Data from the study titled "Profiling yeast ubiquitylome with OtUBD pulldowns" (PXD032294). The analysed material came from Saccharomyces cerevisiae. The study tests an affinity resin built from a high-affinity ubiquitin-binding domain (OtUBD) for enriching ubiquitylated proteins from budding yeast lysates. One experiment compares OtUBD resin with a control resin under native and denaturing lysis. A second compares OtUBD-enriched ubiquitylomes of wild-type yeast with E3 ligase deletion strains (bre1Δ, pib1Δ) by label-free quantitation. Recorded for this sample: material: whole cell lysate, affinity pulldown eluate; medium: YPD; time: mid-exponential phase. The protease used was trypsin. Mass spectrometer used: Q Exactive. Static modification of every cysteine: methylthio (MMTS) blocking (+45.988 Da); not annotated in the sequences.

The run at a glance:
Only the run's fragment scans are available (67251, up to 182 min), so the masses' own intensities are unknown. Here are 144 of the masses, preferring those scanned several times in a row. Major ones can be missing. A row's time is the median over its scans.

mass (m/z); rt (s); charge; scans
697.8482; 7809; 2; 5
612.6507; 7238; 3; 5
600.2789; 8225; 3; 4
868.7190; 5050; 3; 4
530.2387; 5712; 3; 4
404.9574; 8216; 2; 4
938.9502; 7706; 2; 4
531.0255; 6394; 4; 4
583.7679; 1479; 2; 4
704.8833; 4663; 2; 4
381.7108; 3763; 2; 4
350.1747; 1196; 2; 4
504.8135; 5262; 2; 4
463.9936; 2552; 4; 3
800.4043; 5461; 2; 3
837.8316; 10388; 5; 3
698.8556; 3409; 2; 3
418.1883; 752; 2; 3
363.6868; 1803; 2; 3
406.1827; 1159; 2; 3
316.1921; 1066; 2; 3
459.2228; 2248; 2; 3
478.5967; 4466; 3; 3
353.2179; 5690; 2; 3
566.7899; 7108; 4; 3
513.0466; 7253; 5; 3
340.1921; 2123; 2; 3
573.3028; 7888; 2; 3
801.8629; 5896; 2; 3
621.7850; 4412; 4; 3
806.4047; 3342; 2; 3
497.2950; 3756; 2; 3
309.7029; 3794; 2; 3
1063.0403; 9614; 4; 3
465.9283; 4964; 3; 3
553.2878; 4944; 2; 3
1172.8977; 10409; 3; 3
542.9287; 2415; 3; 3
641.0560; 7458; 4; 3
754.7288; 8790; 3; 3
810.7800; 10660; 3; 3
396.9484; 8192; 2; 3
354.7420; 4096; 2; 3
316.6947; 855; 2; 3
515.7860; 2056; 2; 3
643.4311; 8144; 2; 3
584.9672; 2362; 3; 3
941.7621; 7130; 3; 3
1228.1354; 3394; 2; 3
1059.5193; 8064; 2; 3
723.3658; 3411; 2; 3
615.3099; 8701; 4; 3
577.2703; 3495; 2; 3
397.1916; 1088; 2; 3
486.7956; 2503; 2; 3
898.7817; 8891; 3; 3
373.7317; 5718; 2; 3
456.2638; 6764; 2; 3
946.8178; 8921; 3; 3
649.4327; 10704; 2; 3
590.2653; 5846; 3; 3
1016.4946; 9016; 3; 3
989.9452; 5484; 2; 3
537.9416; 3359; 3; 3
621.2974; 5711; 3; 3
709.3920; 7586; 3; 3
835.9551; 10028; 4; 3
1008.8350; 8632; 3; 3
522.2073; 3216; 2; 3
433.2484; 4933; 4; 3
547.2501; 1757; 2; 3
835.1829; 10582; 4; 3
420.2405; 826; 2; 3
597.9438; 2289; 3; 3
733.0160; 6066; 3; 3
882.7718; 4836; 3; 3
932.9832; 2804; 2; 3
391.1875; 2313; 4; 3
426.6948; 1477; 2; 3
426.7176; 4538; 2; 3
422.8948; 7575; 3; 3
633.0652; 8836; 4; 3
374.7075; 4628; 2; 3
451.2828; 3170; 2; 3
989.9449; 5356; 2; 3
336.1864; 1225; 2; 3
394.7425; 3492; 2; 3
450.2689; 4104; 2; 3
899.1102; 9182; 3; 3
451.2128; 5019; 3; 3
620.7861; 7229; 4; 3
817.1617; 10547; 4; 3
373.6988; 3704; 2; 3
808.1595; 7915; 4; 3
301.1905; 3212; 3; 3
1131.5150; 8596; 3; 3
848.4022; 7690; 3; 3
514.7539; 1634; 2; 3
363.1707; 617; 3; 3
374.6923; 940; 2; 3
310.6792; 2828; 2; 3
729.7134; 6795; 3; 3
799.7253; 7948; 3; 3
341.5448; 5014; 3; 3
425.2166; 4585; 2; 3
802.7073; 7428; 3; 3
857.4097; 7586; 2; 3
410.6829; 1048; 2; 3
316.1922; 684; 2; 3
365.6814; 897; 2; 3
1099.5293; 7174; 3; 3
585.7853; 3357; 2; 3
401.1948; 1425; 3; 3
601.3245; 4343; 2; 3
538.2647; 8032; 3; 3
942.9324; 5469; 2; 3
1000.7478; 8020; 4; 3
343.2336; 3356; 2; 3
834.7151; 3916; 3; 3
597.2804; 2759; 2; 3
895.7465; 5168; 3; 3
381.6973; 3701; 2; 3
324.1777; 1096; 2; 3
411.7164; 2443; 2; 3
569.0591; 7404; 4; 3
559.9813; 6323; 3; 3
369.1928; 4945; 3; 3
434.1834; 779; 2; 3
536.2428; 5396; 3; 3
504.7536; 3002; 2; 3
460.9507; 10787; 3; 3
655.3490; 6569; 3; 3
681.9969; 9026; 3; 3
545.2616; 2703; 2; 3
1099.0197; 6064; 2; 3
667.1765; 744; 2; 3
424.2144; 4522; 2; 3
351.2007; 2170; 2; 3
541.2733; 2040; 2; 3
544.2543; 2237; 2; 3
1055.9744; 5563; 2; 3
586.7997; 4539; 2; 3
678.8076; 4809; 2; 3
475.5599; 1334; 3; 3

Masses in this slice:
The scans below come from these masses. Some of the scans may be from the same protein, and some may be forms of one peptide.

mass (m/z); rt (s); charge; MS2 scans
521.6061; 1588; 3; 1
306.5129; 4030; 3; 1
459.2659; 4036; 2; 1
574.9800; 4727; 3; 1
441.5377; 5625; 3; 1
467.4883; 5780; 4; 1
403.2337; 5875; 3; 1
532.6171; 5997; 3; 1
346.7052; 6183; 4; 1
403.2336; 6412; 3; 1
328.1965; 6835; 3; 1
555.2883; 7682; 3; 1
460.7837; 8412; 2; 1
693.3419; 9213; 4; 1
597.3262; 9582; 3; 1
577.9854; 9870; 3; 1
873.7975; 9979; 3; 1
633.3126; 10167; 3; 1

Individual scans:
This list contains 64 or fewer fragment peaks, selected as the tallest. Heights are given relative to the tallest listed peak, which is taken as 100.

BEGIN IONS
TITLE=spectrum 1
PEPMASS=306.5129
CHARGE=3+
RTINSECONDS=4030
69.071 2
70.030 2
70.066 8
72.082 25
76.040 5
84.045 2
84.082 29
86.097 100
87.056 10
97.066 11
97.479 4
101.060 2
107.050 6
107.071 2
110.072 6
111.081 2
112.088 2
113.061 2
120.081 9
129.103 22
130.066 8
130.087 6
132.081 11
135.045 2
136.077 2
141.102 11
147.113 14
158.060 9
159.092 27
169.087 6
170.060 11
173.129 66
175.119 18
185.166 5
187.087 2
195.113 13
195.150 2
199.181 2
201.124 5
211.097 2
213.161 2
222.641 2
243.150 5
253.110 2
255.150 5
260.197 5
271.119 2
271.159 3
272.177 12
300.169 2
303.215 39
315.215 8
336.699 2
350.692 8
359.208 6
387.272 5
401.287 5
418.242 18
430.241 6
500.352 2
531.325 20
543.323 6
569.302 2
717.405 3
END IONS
Peak assignments: 175.12 = y1 | 303.22 = y2 | 418.24 = y3 | 531.33 = y4 | 717.41 = y5 | 359.21 = y5(2+) | 201.12 = b2 | 350.69 = y5-NH3(2+) | 173.13 = a2 | 272.18 = int(LW-CO) | 300.17 = int(LW) | 84.08 = imm K-NH3 | 86.10 = imm L/I | 112.09 = imm R-NH3 | 159.09 = imm W
Best match: SLWLDKR
Estimated probability: 0.98
Runners-up: none
Source protein: tRNA (guanosine(18)-2'-O)-methyltransferase (TRM3, Q07527)

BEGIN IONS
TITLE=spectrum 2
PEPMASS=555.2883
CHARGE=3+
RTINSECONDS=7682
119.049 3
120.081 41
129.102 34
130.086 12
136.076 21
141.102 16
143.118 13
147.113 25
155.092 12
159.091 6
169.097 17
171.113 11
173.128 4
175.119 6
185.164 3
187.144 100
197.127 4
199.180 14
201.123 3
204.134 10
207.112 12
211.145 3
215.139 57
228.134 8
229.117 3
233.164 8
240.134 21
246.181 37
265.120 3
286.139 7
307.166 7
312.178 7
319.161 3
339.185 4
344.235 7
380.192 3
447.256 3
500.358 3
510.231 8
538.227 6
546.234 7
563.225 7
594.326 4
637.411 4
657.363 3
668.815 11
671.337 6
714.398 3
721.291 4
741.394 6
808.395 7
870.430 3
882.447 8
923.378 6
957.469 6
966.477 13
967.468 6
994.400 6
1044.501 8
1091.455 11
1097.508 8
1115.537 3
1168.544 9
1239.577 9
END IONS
Peak assignments: 147.11 = y1 | 246.18 = y2 | 671.34 = y5 | 808.40 = y6 | 966.48 = y8 | 1097.51 = y9 | 1168.54 = y10 | 1239.58 = y11 | 668.82 = y12(2+) | 215.14 = b2 | 129.10 = y1-H2O | 130.09 = y1-NH3 | 197.13 = b2-H2O | 187.14 = a2 | 141.10 = int(PA-CO) | 169.10 = int(PA) | 211.15 = int(LP) | 240.13 = int(PAA) | 563.23 = int(HYFD) | 120.08 = imm F | 136.08 = imm Y
Best match: TLLPAAMSAHYFDVK
Estimated probability: 0.99
Runners-up: none
Source protein: tRNA (guanosine(18)-2'-O)-methyltransferase (TRM3, Q07527)

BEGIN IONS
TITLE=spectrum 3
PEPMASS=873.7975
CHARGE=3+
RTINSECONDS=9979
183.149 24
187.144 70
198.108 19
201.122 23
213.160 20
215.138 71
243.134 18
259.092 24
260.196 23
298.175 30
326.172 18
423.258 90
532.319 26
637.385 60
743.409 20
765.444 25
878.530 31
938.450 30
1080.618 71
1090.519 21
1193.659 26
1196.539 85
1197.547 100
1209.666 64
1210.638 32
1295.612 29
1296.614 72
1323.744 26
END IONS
Peak assignments: 260.20 = y2 | 423.26 = y3 | 637.39 = y5 | 765.44 = y6 | 878.53 = y7 | 1080.62 = y9 | 1209.67 = y10 | 938.45 = b8 | 1196.54 = b10 | 1295.61 = b11 | 187.14 = int(TI-CO) | 213.16 = int(VL) | 215.14 = int(TI) | 243.13 = int(LE) | 259.09 = int(EE) | 1197.55 = b10+i | 1296.61 = b11+i
Best match: KLYDFAAEEEVLETTIQTIYLK via the M+2 peak
Estimated probability: 0.90
Runners-up: none
Source protein: tRNA (guanosine(18)-2'-O)-methyltransferase (TRM3, Q07527)

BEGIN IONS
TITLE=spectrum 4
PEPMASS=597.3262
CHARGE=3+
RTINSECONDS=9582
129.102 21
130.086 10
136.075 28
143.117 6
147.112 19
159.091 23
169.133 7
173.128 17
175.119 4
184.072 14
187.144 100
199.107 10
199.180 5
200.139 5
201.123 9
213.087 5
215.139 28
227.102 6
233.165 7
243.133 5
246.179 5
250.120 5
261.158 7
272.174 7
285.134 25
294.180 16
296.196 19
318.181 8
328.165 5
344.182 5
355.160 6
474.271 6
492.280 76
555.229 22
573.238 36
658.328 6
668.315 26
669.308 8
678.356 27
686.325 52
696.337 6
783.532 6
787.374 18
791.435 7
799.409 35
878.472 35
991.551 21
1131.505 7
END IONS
Peak assignments: 147.11 = y1 | 294.18 = y2 | 492.28 = y4 | 678.36 = y5 | 791.44 = y6 | 878.47 = y7 | 991.55 = y8 | 285.13 = b2 | 573.24 = b5 | 686.33 = b6 | 799.41 = b7 | 129.10 = y1-H2O | 130.09 = y1-NH3 | 474.27 = y4-H2O | 555.23 = b5-H2O | 668.32 = b6-H2O | 658.33 = a6 | 173.13 = int(SL-CO) | 199.11 = int(PT) | 201.12 = int(SL) | 159.09 = imm W
Best match: HFSNSLIISLWPTFK
Estimated probability: 0.99
Runners-up: none
Source protein: tRNA (guanosine(18)-2'-O)-methyltransferase (TRM3, Q07527)

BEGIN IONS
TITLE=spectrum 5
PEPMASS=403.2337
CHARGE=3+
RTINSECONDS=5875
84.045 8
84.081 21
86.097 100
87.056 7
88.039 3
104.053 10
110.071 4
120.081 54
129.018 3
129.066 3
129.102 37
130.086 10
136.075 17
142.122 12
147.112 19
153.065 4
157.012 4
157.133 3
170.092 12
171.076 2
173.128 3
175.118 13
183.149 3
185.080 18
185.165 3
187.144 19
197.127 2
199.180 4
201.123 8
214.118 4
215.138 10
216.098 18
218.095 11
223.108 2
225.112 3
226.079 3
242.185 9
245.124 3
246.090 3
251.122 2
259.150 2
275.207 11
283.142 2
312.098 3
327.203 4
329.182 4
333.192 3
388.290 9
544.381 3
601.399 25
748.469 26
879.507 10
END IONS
Peak assignments: 147.11 = y1 | 275.21 = y2 | 388.29 = y3 | 544.38 = y5 | 601.40 = y6 | 748.47 = y7 | 879.51 = y8 | 215.14 = b2 | 329.18 = b3 | 129.10 = y1-H2O | 130.09 = y1-NH3 | 197.13 = b2-H2O | 187.14 = a2 | 214.12 = int(GGV) | 216.10 = int(TN) | 218.10 = int(NM-CO) | 242.19 = int(LK) | 246.09 = int(NM) | 327.20 = int(GGVL) | 84.08 = imm K-NH3 | 86.10 = imm L/I | 87.06 = imm N | 104.05 = imm M | 120.08 = imm F
Best match: LTNMFGGVLKK
Estimated probability: 0.99
Runners-up: none
Source protein: tRNA (guanosine(18)-2'-O)-methyltransferase (TRM3, Q07527)

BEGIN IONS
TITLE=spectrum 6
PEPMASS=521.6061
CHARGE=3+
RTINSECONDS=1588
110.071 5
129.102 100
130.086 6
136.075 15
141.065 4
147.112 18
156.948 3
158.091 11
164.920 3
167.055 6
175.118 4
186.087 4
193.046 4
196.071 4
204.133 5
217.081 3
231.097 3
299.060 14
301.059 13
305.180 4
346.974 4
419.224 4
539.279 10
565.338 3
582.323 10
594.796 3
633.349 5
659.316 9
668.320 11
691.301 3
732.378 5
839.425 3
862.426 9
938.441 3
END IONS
Peak assignments: 147.11 = y1 | 204.13 = y2 | 305.18 = y3 | 419.22 = y4 | 633.35 = y6 | 862.43 = y8 | 539.28 = y10(2+) | 668.32 = y12(2+) | 129.10 = y1-H2O | 130.09 = y1-NH3 | 594.80 = y11-H2O(2+) | 659.32 = y12-H2O(2+)
Best match: VKEESKDNLTNTGK
Estimated probability: 0.99
Runners-up: none
Source protein: Endoribonuclease YSH1 (YSH1, Q06224)

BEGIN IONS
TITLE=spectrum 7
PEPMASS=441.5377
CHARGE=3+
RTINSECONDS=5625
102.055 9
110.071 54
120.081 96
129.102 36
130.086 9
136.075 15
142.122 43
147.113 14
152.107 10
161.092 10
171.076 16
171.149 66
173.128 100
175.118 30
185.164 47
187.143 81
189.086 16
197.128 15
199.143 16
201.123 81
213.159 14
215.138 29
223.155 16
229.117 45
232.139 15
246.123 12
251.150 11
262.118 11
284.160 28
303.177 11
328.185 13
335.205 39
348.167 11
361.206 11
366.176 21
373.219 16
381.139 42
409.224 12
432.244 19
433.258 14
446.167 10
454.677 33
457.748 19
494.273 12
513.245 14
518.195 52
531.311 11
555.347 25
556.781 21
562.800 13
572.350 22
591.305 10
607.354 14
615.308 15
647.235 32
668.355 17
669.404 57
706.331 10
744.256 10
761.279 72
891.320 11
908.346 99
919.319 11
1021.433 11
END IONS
Peak assignments: 175.12 = y1 | 232.14 = y2 | 381.14 = y3 | 518.20 = y4 | 647.24 = y5 | 761.28 = y6 | 908.35 = y7 | 454.68 = y7(2+) | 1021.43 = y8 | 215.14 = b2 | 744.26 = y6-NH3 | 891.32 = y7-NH3 | 446.17 = y7-NH3(2+) | 197.13 = b2-H2O | 284.16 = b3-H2O | 187.14 = a2 | 161.09 = int(TS-CO) | 171.08 = int(TS-H2O) | 173.13 = int(SI-CO) | 189.09 = int(TS) | 201.12 = int(SI) | 262.12 = int(FN) | 102.06 = imm E | 110.07 = imm H | 120.08 = imm F
Best match: ITSIFNEHCGR
Estimated probability: 0.99
Runners-up: none
Source protein: GRASP65 homolog protein 1 (GRH1, Q04410)

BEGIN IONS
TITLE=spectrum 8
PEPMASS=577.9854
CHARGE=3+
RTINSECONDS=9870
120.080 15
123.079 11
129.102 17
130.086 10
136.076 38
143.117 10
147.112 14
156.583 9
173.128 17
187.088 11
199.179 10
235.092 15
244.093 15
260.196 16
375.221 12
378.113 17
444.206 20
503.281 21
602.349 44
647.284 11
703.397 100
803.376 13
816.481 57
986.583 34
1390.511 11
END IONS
Peak assignments: 147.11 = y1 | 260.20 = y2 | 375.22 = y3 | 503.28 = y4 | 602.35 = y5 | 703.40 = y6 | 816.48 = y7 | 986.58 = y9 | 378.11 = b3 | 647.28 = b6 | 803.38 = b8 | 129.10 = y1-H2O | 130.09 = y1-NH3 | 235.09 = a2 | 244.09 = int(QD) | 444.21 = int(TVQD)
Best match: LCDVLGVGLLTVQDIK
Estimated probability: 0.99
Runners-up: none
Source protein: tRNA (guanosine(18)-2'-O)-methyltransferase (TRM3, Q07527)

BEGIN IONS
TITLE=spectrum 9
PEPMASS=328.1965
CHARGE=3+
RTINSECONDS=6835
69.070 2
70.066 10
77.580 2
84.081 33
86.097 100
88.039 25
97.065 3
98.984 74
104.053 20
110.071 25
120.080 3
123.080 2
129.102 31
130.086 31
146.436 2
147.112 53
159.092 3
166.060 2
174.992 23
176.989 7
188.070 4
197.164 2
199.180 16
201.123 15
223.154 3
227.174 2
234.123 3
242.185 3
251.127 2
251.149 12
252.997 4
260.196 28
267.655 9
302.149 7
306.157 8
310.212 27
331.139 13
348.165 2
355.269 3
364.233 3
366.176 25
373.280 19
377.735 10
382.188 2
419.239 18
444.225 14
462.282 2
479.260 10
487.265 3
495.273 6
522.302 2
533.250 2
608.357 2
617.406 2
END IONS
Peak assignments: 147.11 = y1 | 260.20 = y2 | 373.28 = y3 | 617.41 = y5 | 377.74 = y6(2+) | 366.18 = b3 | 479.26 = b4 | 129.10 = y1-H2O | 130.09 = y1-NH3 | 242.19 = y2-H2O | 355.27 = y3-H2O | 348.17 = b3-H2O | 88.04 = a1 | 201.12 = a2 | 199.18 = int(LI-CO) | 223.15 = int(LH-CO) | 227.17 = int(LI) | 251.15 = int(LH) | 364.23 = int(LHL) | 382.19 = int(HLM) | 495.27 = int(LHLM) | 84.08 = imm K-NH3 | 86.10 = imm L/I | 104.05 = imm M | 110.07 = imm H
Best match: DLHLMLIK
Estimated probability: 0.99
Runners-up: none
Source protein: tRNA (guanosine(18)-2'-O)-methyltransferase (TRM3, Q07527)

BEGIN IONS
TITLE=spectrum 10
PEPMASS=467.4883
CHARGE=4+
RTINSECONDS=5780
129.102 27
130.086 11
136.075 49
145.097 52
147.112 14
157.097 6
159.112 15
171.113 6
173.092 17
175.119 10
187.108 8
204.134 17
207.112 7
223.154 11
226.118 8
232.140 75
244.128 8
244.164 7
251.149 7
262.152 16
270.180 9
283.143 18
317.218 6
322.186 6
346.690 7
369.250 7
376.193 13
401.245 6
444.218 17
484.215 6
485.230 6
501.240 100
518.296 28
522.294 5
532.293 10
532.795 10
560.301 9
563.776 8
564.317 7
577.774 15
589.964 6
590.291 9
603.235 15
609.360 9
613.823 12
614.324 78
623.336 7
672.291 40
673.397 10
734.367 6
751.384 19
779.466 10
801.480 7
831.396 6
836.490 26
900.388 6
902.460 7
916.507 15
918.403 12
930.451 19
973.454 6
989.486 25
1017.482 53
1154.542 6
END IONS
Peak assignments: 175.12 = y1 | 232.14 = y2 | 444.22 = y4 | 501.24 = y5 | 614.32 = y6 | 751.38 = y7 | 376.19 = y7(2+) | 532.80 = y10(2+) | 589.96 = y16(3+) | 187.11 = b2 | 1017.48 = b9 | 484.22 = y5-NH3 | 159.11 = a2 | 989.49 = a9
Best match: VSDCVRPITVHIGPDGR
Estimated probability: 0.99
Runners-up: none
Source protein: GRASP65 homolog protein 1 (GRH1, Q04410)

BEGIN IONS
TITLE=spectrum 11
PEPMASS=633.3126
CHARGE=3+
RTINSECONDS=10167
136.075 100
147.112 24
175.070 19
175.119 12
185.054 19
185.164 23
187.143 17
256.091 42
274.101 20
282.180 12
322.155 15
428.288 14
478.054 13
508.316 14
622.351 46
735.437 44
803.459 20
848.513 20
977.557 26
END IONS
Peak assignments: 147.11 = y1 | 508.32 = y4 | 622.35 = y5 | 735.44 = y6 | 848.51 = y7 | 977.56 = y8 | 274.10 = b3 | 185.05 = b2-H2O | 256.09 = b3-H2O | 175.07 = a2 | 136.08 = imm Y
Best match: DSAYSSYFELLNTFLK
Estimated probability: 0.90
Runners-up: none
Source protein: tRNA (guanosine(18)-2'-O)-methyltransferase (TRM3, Q07527)

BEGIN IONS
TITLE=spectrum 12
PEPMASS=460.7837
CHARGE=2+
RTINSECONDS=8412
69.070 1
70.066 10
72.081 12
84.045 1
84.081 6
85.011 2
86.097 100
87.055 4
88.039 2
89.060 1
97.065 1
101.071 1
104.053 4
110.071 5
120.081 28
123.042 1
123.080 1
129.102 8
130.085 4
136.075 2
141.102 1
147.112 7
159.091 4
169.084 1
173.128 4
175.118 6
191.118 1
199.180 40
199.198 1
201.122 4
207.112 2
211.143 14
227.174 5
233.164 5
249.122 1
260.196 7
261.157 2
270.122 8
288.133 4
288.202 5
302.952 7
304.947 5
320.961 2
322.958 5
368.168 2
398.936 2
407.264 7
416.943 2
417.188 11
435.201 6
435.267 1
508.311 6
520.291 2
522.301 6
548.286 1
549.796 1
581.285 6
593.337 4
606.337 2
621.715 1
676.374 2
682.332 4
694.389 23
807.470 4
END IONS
Peak assignments: 147.11 = y1 | 260.20 = y2 | 407.26 = y3 | 508.31 = y4 | 694.39 = y5 | 807.47 = y6 | 227.17 = b2 | 129.10 = y1-H2O | 130.09 = y1-NH3 | 676.37 = y5-H2O | 199.18 = a2 | 233.16 = int(FI-CO) | 249.12 = int(TF) | 261.16 = int(FI) | 270.12 = int(WT-H2O) | 288.13 = int(WT) | 417.19 = int(WTF-H2O) | 435.20 = int(WTF) | 548.29 = int(IWTF) | 84.08 = imm K-NH3 | 86.10 = imm L/I | 120.08 = imm F | 159.09 = imm W
Best match: LIWTFIK
Estimated probability: 0.99
Runners-up: none
Source protein: tRNA (guanosine(18)-2'-O)-methyltransferase (TRM3, Q07527)

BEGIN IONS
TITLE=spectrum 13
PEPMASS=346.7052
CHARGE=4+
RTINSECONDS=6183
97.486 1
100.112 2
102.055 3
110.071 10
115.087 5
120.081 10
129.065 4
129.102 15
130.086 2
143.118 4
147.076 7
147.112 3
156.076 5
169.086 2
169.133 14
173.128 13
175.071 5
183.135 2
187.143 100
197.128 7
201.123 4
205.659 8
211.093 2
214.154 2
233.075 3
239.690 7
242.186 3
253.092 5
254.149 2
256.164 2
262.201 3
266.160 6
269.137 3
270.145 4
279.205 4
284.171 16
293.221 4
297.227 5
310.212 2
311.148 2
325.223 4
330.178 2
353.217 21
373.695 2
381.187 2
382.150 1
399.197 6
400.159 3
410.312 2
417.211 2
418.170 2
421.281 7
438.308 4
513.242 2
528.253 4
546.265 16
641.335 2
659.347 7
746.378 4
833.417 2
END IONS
Peak assignments: 147.11 = y1 | 284.17 = y2 | 399.20 = y3 | 546.27 = y4 | 659.35 = y5 | 330.18 = y5(2+) | 746.38 = y6 | 373.70 = y6(2+) | 833.42 = y7 | 417.21 = y7(2+) | 242.19 = b2 | 438.31 = b4 | 129.10 = y1-H2O | 130.09 = y1-NH3 | 266.16 = y2-H2O | 381.19 = y3-H2O | 528.25 = y4-H2O | 641.34 = y5-H2O | 421.28 = b4-NH3 | 410.31 = a4 | 310.21 = int(PVI) | 325.22 = int(KPV) | 400.16 = int(FDH) | 513.24 = int(LFDH) | 110.07 = imm H | 120.08 = imm F
Best match: LKPVISSLFDHK
Estimated probability: 0.99
Runners-up: none
Source protein: tRNA (guanosine(18)-2'-O)-methyltransferase (TRM3, Q07527)

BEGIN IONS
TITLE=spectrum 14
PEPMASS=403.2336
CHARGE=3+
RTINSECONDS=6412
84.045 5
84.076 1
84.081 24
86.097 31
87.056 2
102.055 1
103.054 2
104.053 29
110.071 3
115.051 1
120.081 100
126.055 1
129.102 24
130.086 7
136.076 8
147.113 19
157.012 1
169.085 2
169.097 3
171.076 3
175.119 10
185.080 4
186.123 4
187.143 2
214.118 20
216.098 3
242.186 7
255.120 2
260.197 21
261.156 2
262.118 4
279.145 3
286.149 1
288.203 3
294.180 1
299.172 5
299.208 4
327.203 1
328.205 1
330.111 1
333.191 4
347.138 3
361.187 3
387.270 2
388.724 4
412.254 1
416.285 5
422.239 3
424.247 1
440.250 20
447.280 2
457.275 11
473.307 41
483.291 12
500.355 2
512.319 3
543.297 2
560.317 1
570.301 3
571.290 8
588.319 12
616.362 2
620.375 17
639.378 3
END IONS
Peak assignments: 147.11 = y1 | 260.20 = y2 | 416.29 = y4 | 473.31 = y5 | 620.38 = y6 | 242.19 = b2 | 457.28 = b4 | 588.32 = b5 | 129.10 = y1-H2O | 130.09 = y1-NH3 | 440.25 = b4-NH3 | 570.30 = b5-H2O | 571.29 = b5-NH3 | 286.15 = b5-NH3(2+) | 560.32 = a5 | 115.05 = int(GG) | 214.12 = int(GGV) | 216.10 = int(TN) | 262.12 = int(FGG) | 327.20 = int(GGVL) | 347.14 = int(TNM) | 361.19 = int(FGGV) | 84.08 = imm K-NH3 | 86.10 = imm L/I | 87.06 = imm N | 104.05 = imm M | 120.08 = imm F
Best match: KLTNMFGGVLK
Estimated probability: 0.99
Runners-up: none
Source protein: tRNA (guanosine(18)-2'-O)-methyltransferase (TRM3, Q07527)

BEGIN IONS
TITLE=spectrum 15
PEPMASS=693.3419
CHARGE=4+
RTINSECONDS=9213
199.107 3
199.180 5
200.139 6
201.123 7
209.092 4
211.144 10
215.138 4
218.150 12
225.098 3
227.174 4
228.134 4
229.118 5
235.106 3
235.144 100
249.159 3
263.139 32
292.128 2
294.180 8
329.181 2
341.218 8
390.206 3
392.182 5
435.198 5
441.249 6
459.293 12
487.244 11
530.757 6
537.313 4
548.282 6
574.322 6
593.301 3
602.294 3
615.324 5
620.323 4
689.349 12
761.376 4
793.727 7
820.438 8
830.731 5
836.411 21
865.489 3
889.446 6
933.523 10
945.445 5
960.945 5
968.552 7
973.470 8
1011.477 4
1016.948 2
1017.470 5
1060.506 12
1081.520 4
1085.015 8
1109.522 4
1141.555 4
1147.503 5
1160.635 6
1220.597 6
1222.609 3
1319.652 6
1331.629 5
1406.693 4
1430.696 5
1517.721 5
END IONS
Peak assignments: 218.15 = y2 | 459.29 = y4 | 574.32 = y5 | 689.35 = y6 | 836.41 = y7 | 973.47 = y8 | 487.24 = y8(2+) | 1060.51 = y9 | 530.76 = y9(2+) | 889.45 = y15(2+) | 593.30 = y15(3+) | 1011.48 = y17(2+) | 1085.02 = y18(2+) | 1141.56 = y19(2+) | 761.38 = y19(3+) | 793.73 = y20(3+) | 263.14 = b2 | 392.18 = b3 | 200.14 = y2-H2O | 201.12 = y2-NH3 | 329.18 = y3-NH3 | 235.14 = a2 | 211.14 = int(PL) | 225.10 = int(SH) | 229.12 = int(VE) | 435.20 = int(DYR) | 548.28 = int(YRDL)
Best match: YVEPLFEDYRDLAVSHFDDLQAK
Estimated probability: 0.99
Runners-up: none
Source protein: tRNA (guanosine(18)-2'-O)-methyltransferase (TRM3, Q07527)

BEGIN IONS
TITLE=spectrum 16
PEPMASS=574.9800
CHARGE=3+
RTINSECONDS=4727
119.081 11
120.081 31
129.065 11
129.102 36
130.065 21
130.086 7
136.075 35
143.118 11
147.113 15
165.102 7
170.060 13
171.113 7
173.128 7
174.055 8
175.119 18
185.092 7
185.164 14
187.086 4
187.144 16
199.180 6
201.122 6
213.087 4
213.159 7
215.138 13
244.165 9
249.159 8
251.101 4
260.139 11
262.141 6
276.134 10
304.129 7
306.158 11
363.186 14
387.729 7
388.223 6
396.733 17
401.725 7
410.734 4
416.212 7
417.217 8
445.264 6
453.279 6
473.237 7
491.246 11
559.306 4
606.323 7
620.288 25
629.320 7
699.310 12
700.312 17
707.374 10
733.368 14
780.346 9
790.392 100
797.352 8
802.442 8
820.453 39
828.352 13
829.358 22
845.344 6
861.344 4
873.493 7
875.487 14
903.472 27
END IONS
Peak assignments: 147.11 = y1 | 262.14 = y2 | 363.19 = y3 | 491.25 = y4 | 620.29 = y5 | 733.37 = y6 | 790.39 = y7 | 903.47 = y8 | 559.31 = y10(2+) | 129.10 = b2(2+) | 606.32 = b5 | 707.37 = b6 | 820.45 = b7 | 410.73 = b7(2+) | 130.09 = y1-NH3 | 473.24 = y4-H2O | 802.44 = b7-H2O | 401.73 = b7-H2O(2+) | 143.12 = int(IG-CO) | 171.11 = int(IG) | 187.14 = int(TL-CO) | 215.14 = int(TL) | 136.08 = imm Y
Best match: KKEGYTLIGLEQTDK
Estimated probability: 0.99
Runners-up: none
Source protein: tRNA (guanosine(18)-2'-O)-methyltransferase (TRM3, Q07527)

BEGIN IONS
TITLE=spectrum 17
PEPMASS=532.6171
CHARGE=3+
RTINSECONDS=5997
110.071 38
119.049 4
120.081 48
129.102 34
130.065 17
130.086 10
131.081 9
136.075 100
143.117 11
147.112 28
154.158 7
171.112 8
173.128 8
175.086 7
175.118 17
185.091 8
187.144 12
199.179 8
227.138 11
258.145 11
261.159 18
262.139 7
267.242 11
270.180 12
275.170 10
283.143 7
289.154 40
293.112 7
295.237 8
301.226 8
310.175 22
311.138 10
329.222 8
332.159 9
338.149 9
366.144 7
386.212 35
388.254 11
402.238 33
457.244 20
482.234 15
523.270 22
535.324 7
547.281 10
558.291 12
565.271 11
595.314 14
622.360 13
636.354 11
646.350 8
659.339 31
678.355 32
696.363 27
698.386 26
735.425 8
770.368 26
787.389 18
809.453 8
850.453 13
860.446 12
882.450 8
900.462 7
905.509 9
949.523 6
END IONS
Peak assignments: 147.11 = y1 | 310.18 = y2 | 457.24 = y3 | 558.29 = y4 | 659.34 = y5 | 787.39 = y6 | 482.23 = b5 | 595.31 = b6 | 696.36 = b7 | 809.45 = b8 | 129.10 = y1-H2O | 130.09 = y1-NH3 | 770.37 = y6-NH3 | 289.15 = b6-H2O(2+) | 678.36 = b7-H2O | 173.13 = a2 | 143.12 = int(GI-CO) | 171.11 = int(GI) | 283.14 = int(FY-CO) | 311.14 = int(FY) | 110.07 = imm H | 120.08 = imm F | 136.08 = imm Y
Best match: LSSHGITLQTTFYK
Estimated probability: 0.99
Runners-up: none
Source protein: tRNA (guanosine(18)-2'-O)-methyltransferase (TRM3, Q07527)

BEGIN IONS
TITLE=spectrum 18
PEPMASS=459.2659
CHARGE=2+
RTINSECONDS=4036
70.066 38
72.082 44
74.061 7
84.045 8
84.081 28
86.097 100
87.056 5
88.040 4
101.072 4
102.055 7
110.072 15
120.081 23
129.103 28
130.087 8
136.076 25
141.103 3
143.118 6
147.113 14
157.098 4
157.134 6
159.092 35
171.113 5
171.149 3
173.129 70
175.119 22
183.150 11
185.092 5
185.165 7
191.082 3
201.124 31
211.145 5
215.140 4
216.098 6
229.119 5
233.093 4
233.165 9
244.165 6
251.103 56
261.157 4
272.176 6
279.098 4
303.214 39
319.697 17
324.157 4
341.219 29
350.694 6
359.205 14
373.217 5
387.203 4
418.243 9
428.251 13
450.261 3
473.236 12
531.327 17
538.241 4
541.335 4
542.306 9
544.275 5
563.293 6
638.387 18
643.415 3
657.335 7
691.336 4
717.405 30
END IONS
The same neutral mass as scan 1, in a different charge state and at about the same time. Recurring here: that scan's b2, y1, y2, y3, y4, y5 and y5(2+).
Peak assignments: 175.12 = y1 | 303.21 = y2 | 418.24 = y3 | 531.33 = y4 | 717.41 = y5 | 359.21 = y5(2+) | 201.12 = b2 | 387.20 = b3 | 350.69 = y5-NH3(2+) | 173.13 = a2 | 450.26 = prec-H2O(2+) | 229.12 = int(LD) | 84.08 = imm K-NH3 | 86.10 = imm L/I | 88.04 = imm D | 159.09 = imm W
Best match: SLWLDKR
Estimated probability: 0.98
Runners-up: none
Source protein: tRNA (guanosine(18)-2'-O)-methyltransferase (TRM3, Q07527)

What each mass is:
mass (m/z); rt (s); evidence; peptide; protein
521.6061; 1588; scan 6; VKEESKDNLTNTGK; YSH1
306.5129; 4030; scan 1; SLWLDKR; TRM3
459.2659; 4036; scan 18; SLWLDKR; TRM3
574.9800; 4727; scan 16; KKEGYTLIGLEQTDK; TRM3
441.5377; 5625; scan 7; ITSIFNEHCGR; GRH1
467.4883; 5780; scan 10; VSDCVRPITVHIGPDGR; GRH1
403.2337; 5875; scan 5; LTNMFGGVLKK; TRM3
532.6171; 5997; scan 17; LSSHGITLQTTFYK; TRM3
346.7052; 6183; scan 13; LKPVISSLFDHK; TRM3
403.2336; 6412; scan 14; KLTNMFGGVLK; TRM3
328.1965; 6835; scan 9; DLHLMLIK; TRM3
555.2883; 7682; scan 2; TLLPAAMSAHYFDVK; TRM3
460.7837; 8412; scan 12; LIWTFIK; TRM3
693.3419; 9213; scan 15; YVEPLFEDYRDLAVSHFDDLQAK; TRM3
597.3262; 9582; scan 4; HFSNSLIISLWPTFK; TRM3
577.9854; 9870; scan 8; LCDVLGVGLLTVQDIK; TRM3
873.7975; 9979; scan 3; KLYDFAAEEEVLETTIQTIYLK via the M+2 peak; TRM3
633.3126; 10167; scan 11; DSAYSSYFELLNTFLK; TRM3

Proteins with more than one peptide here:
- Scans 1, 2, 3, 4, 5, 8, 9, 11, 12, 13, 14, 15, 16, 17 and 18: 14 peptides of tRNA (guanosine(18)-2'-O)-methyltransferase (TRM3, Q07527). These scans cover residues 224-230, 302-315, 410-424, 500-521, 552-574, 728-743, 834-841, 929-940, 1134-1148, 1191-1202, 1234-1240, 1305-1320 and 1356-1370 of its 1436 residues.
- Scans 7 and 10: 2 peptides of GRASP65 homolog protein 1 (GRH1, Q04410). These scans cover residues 112-122 and 250-266 of its 372 residues.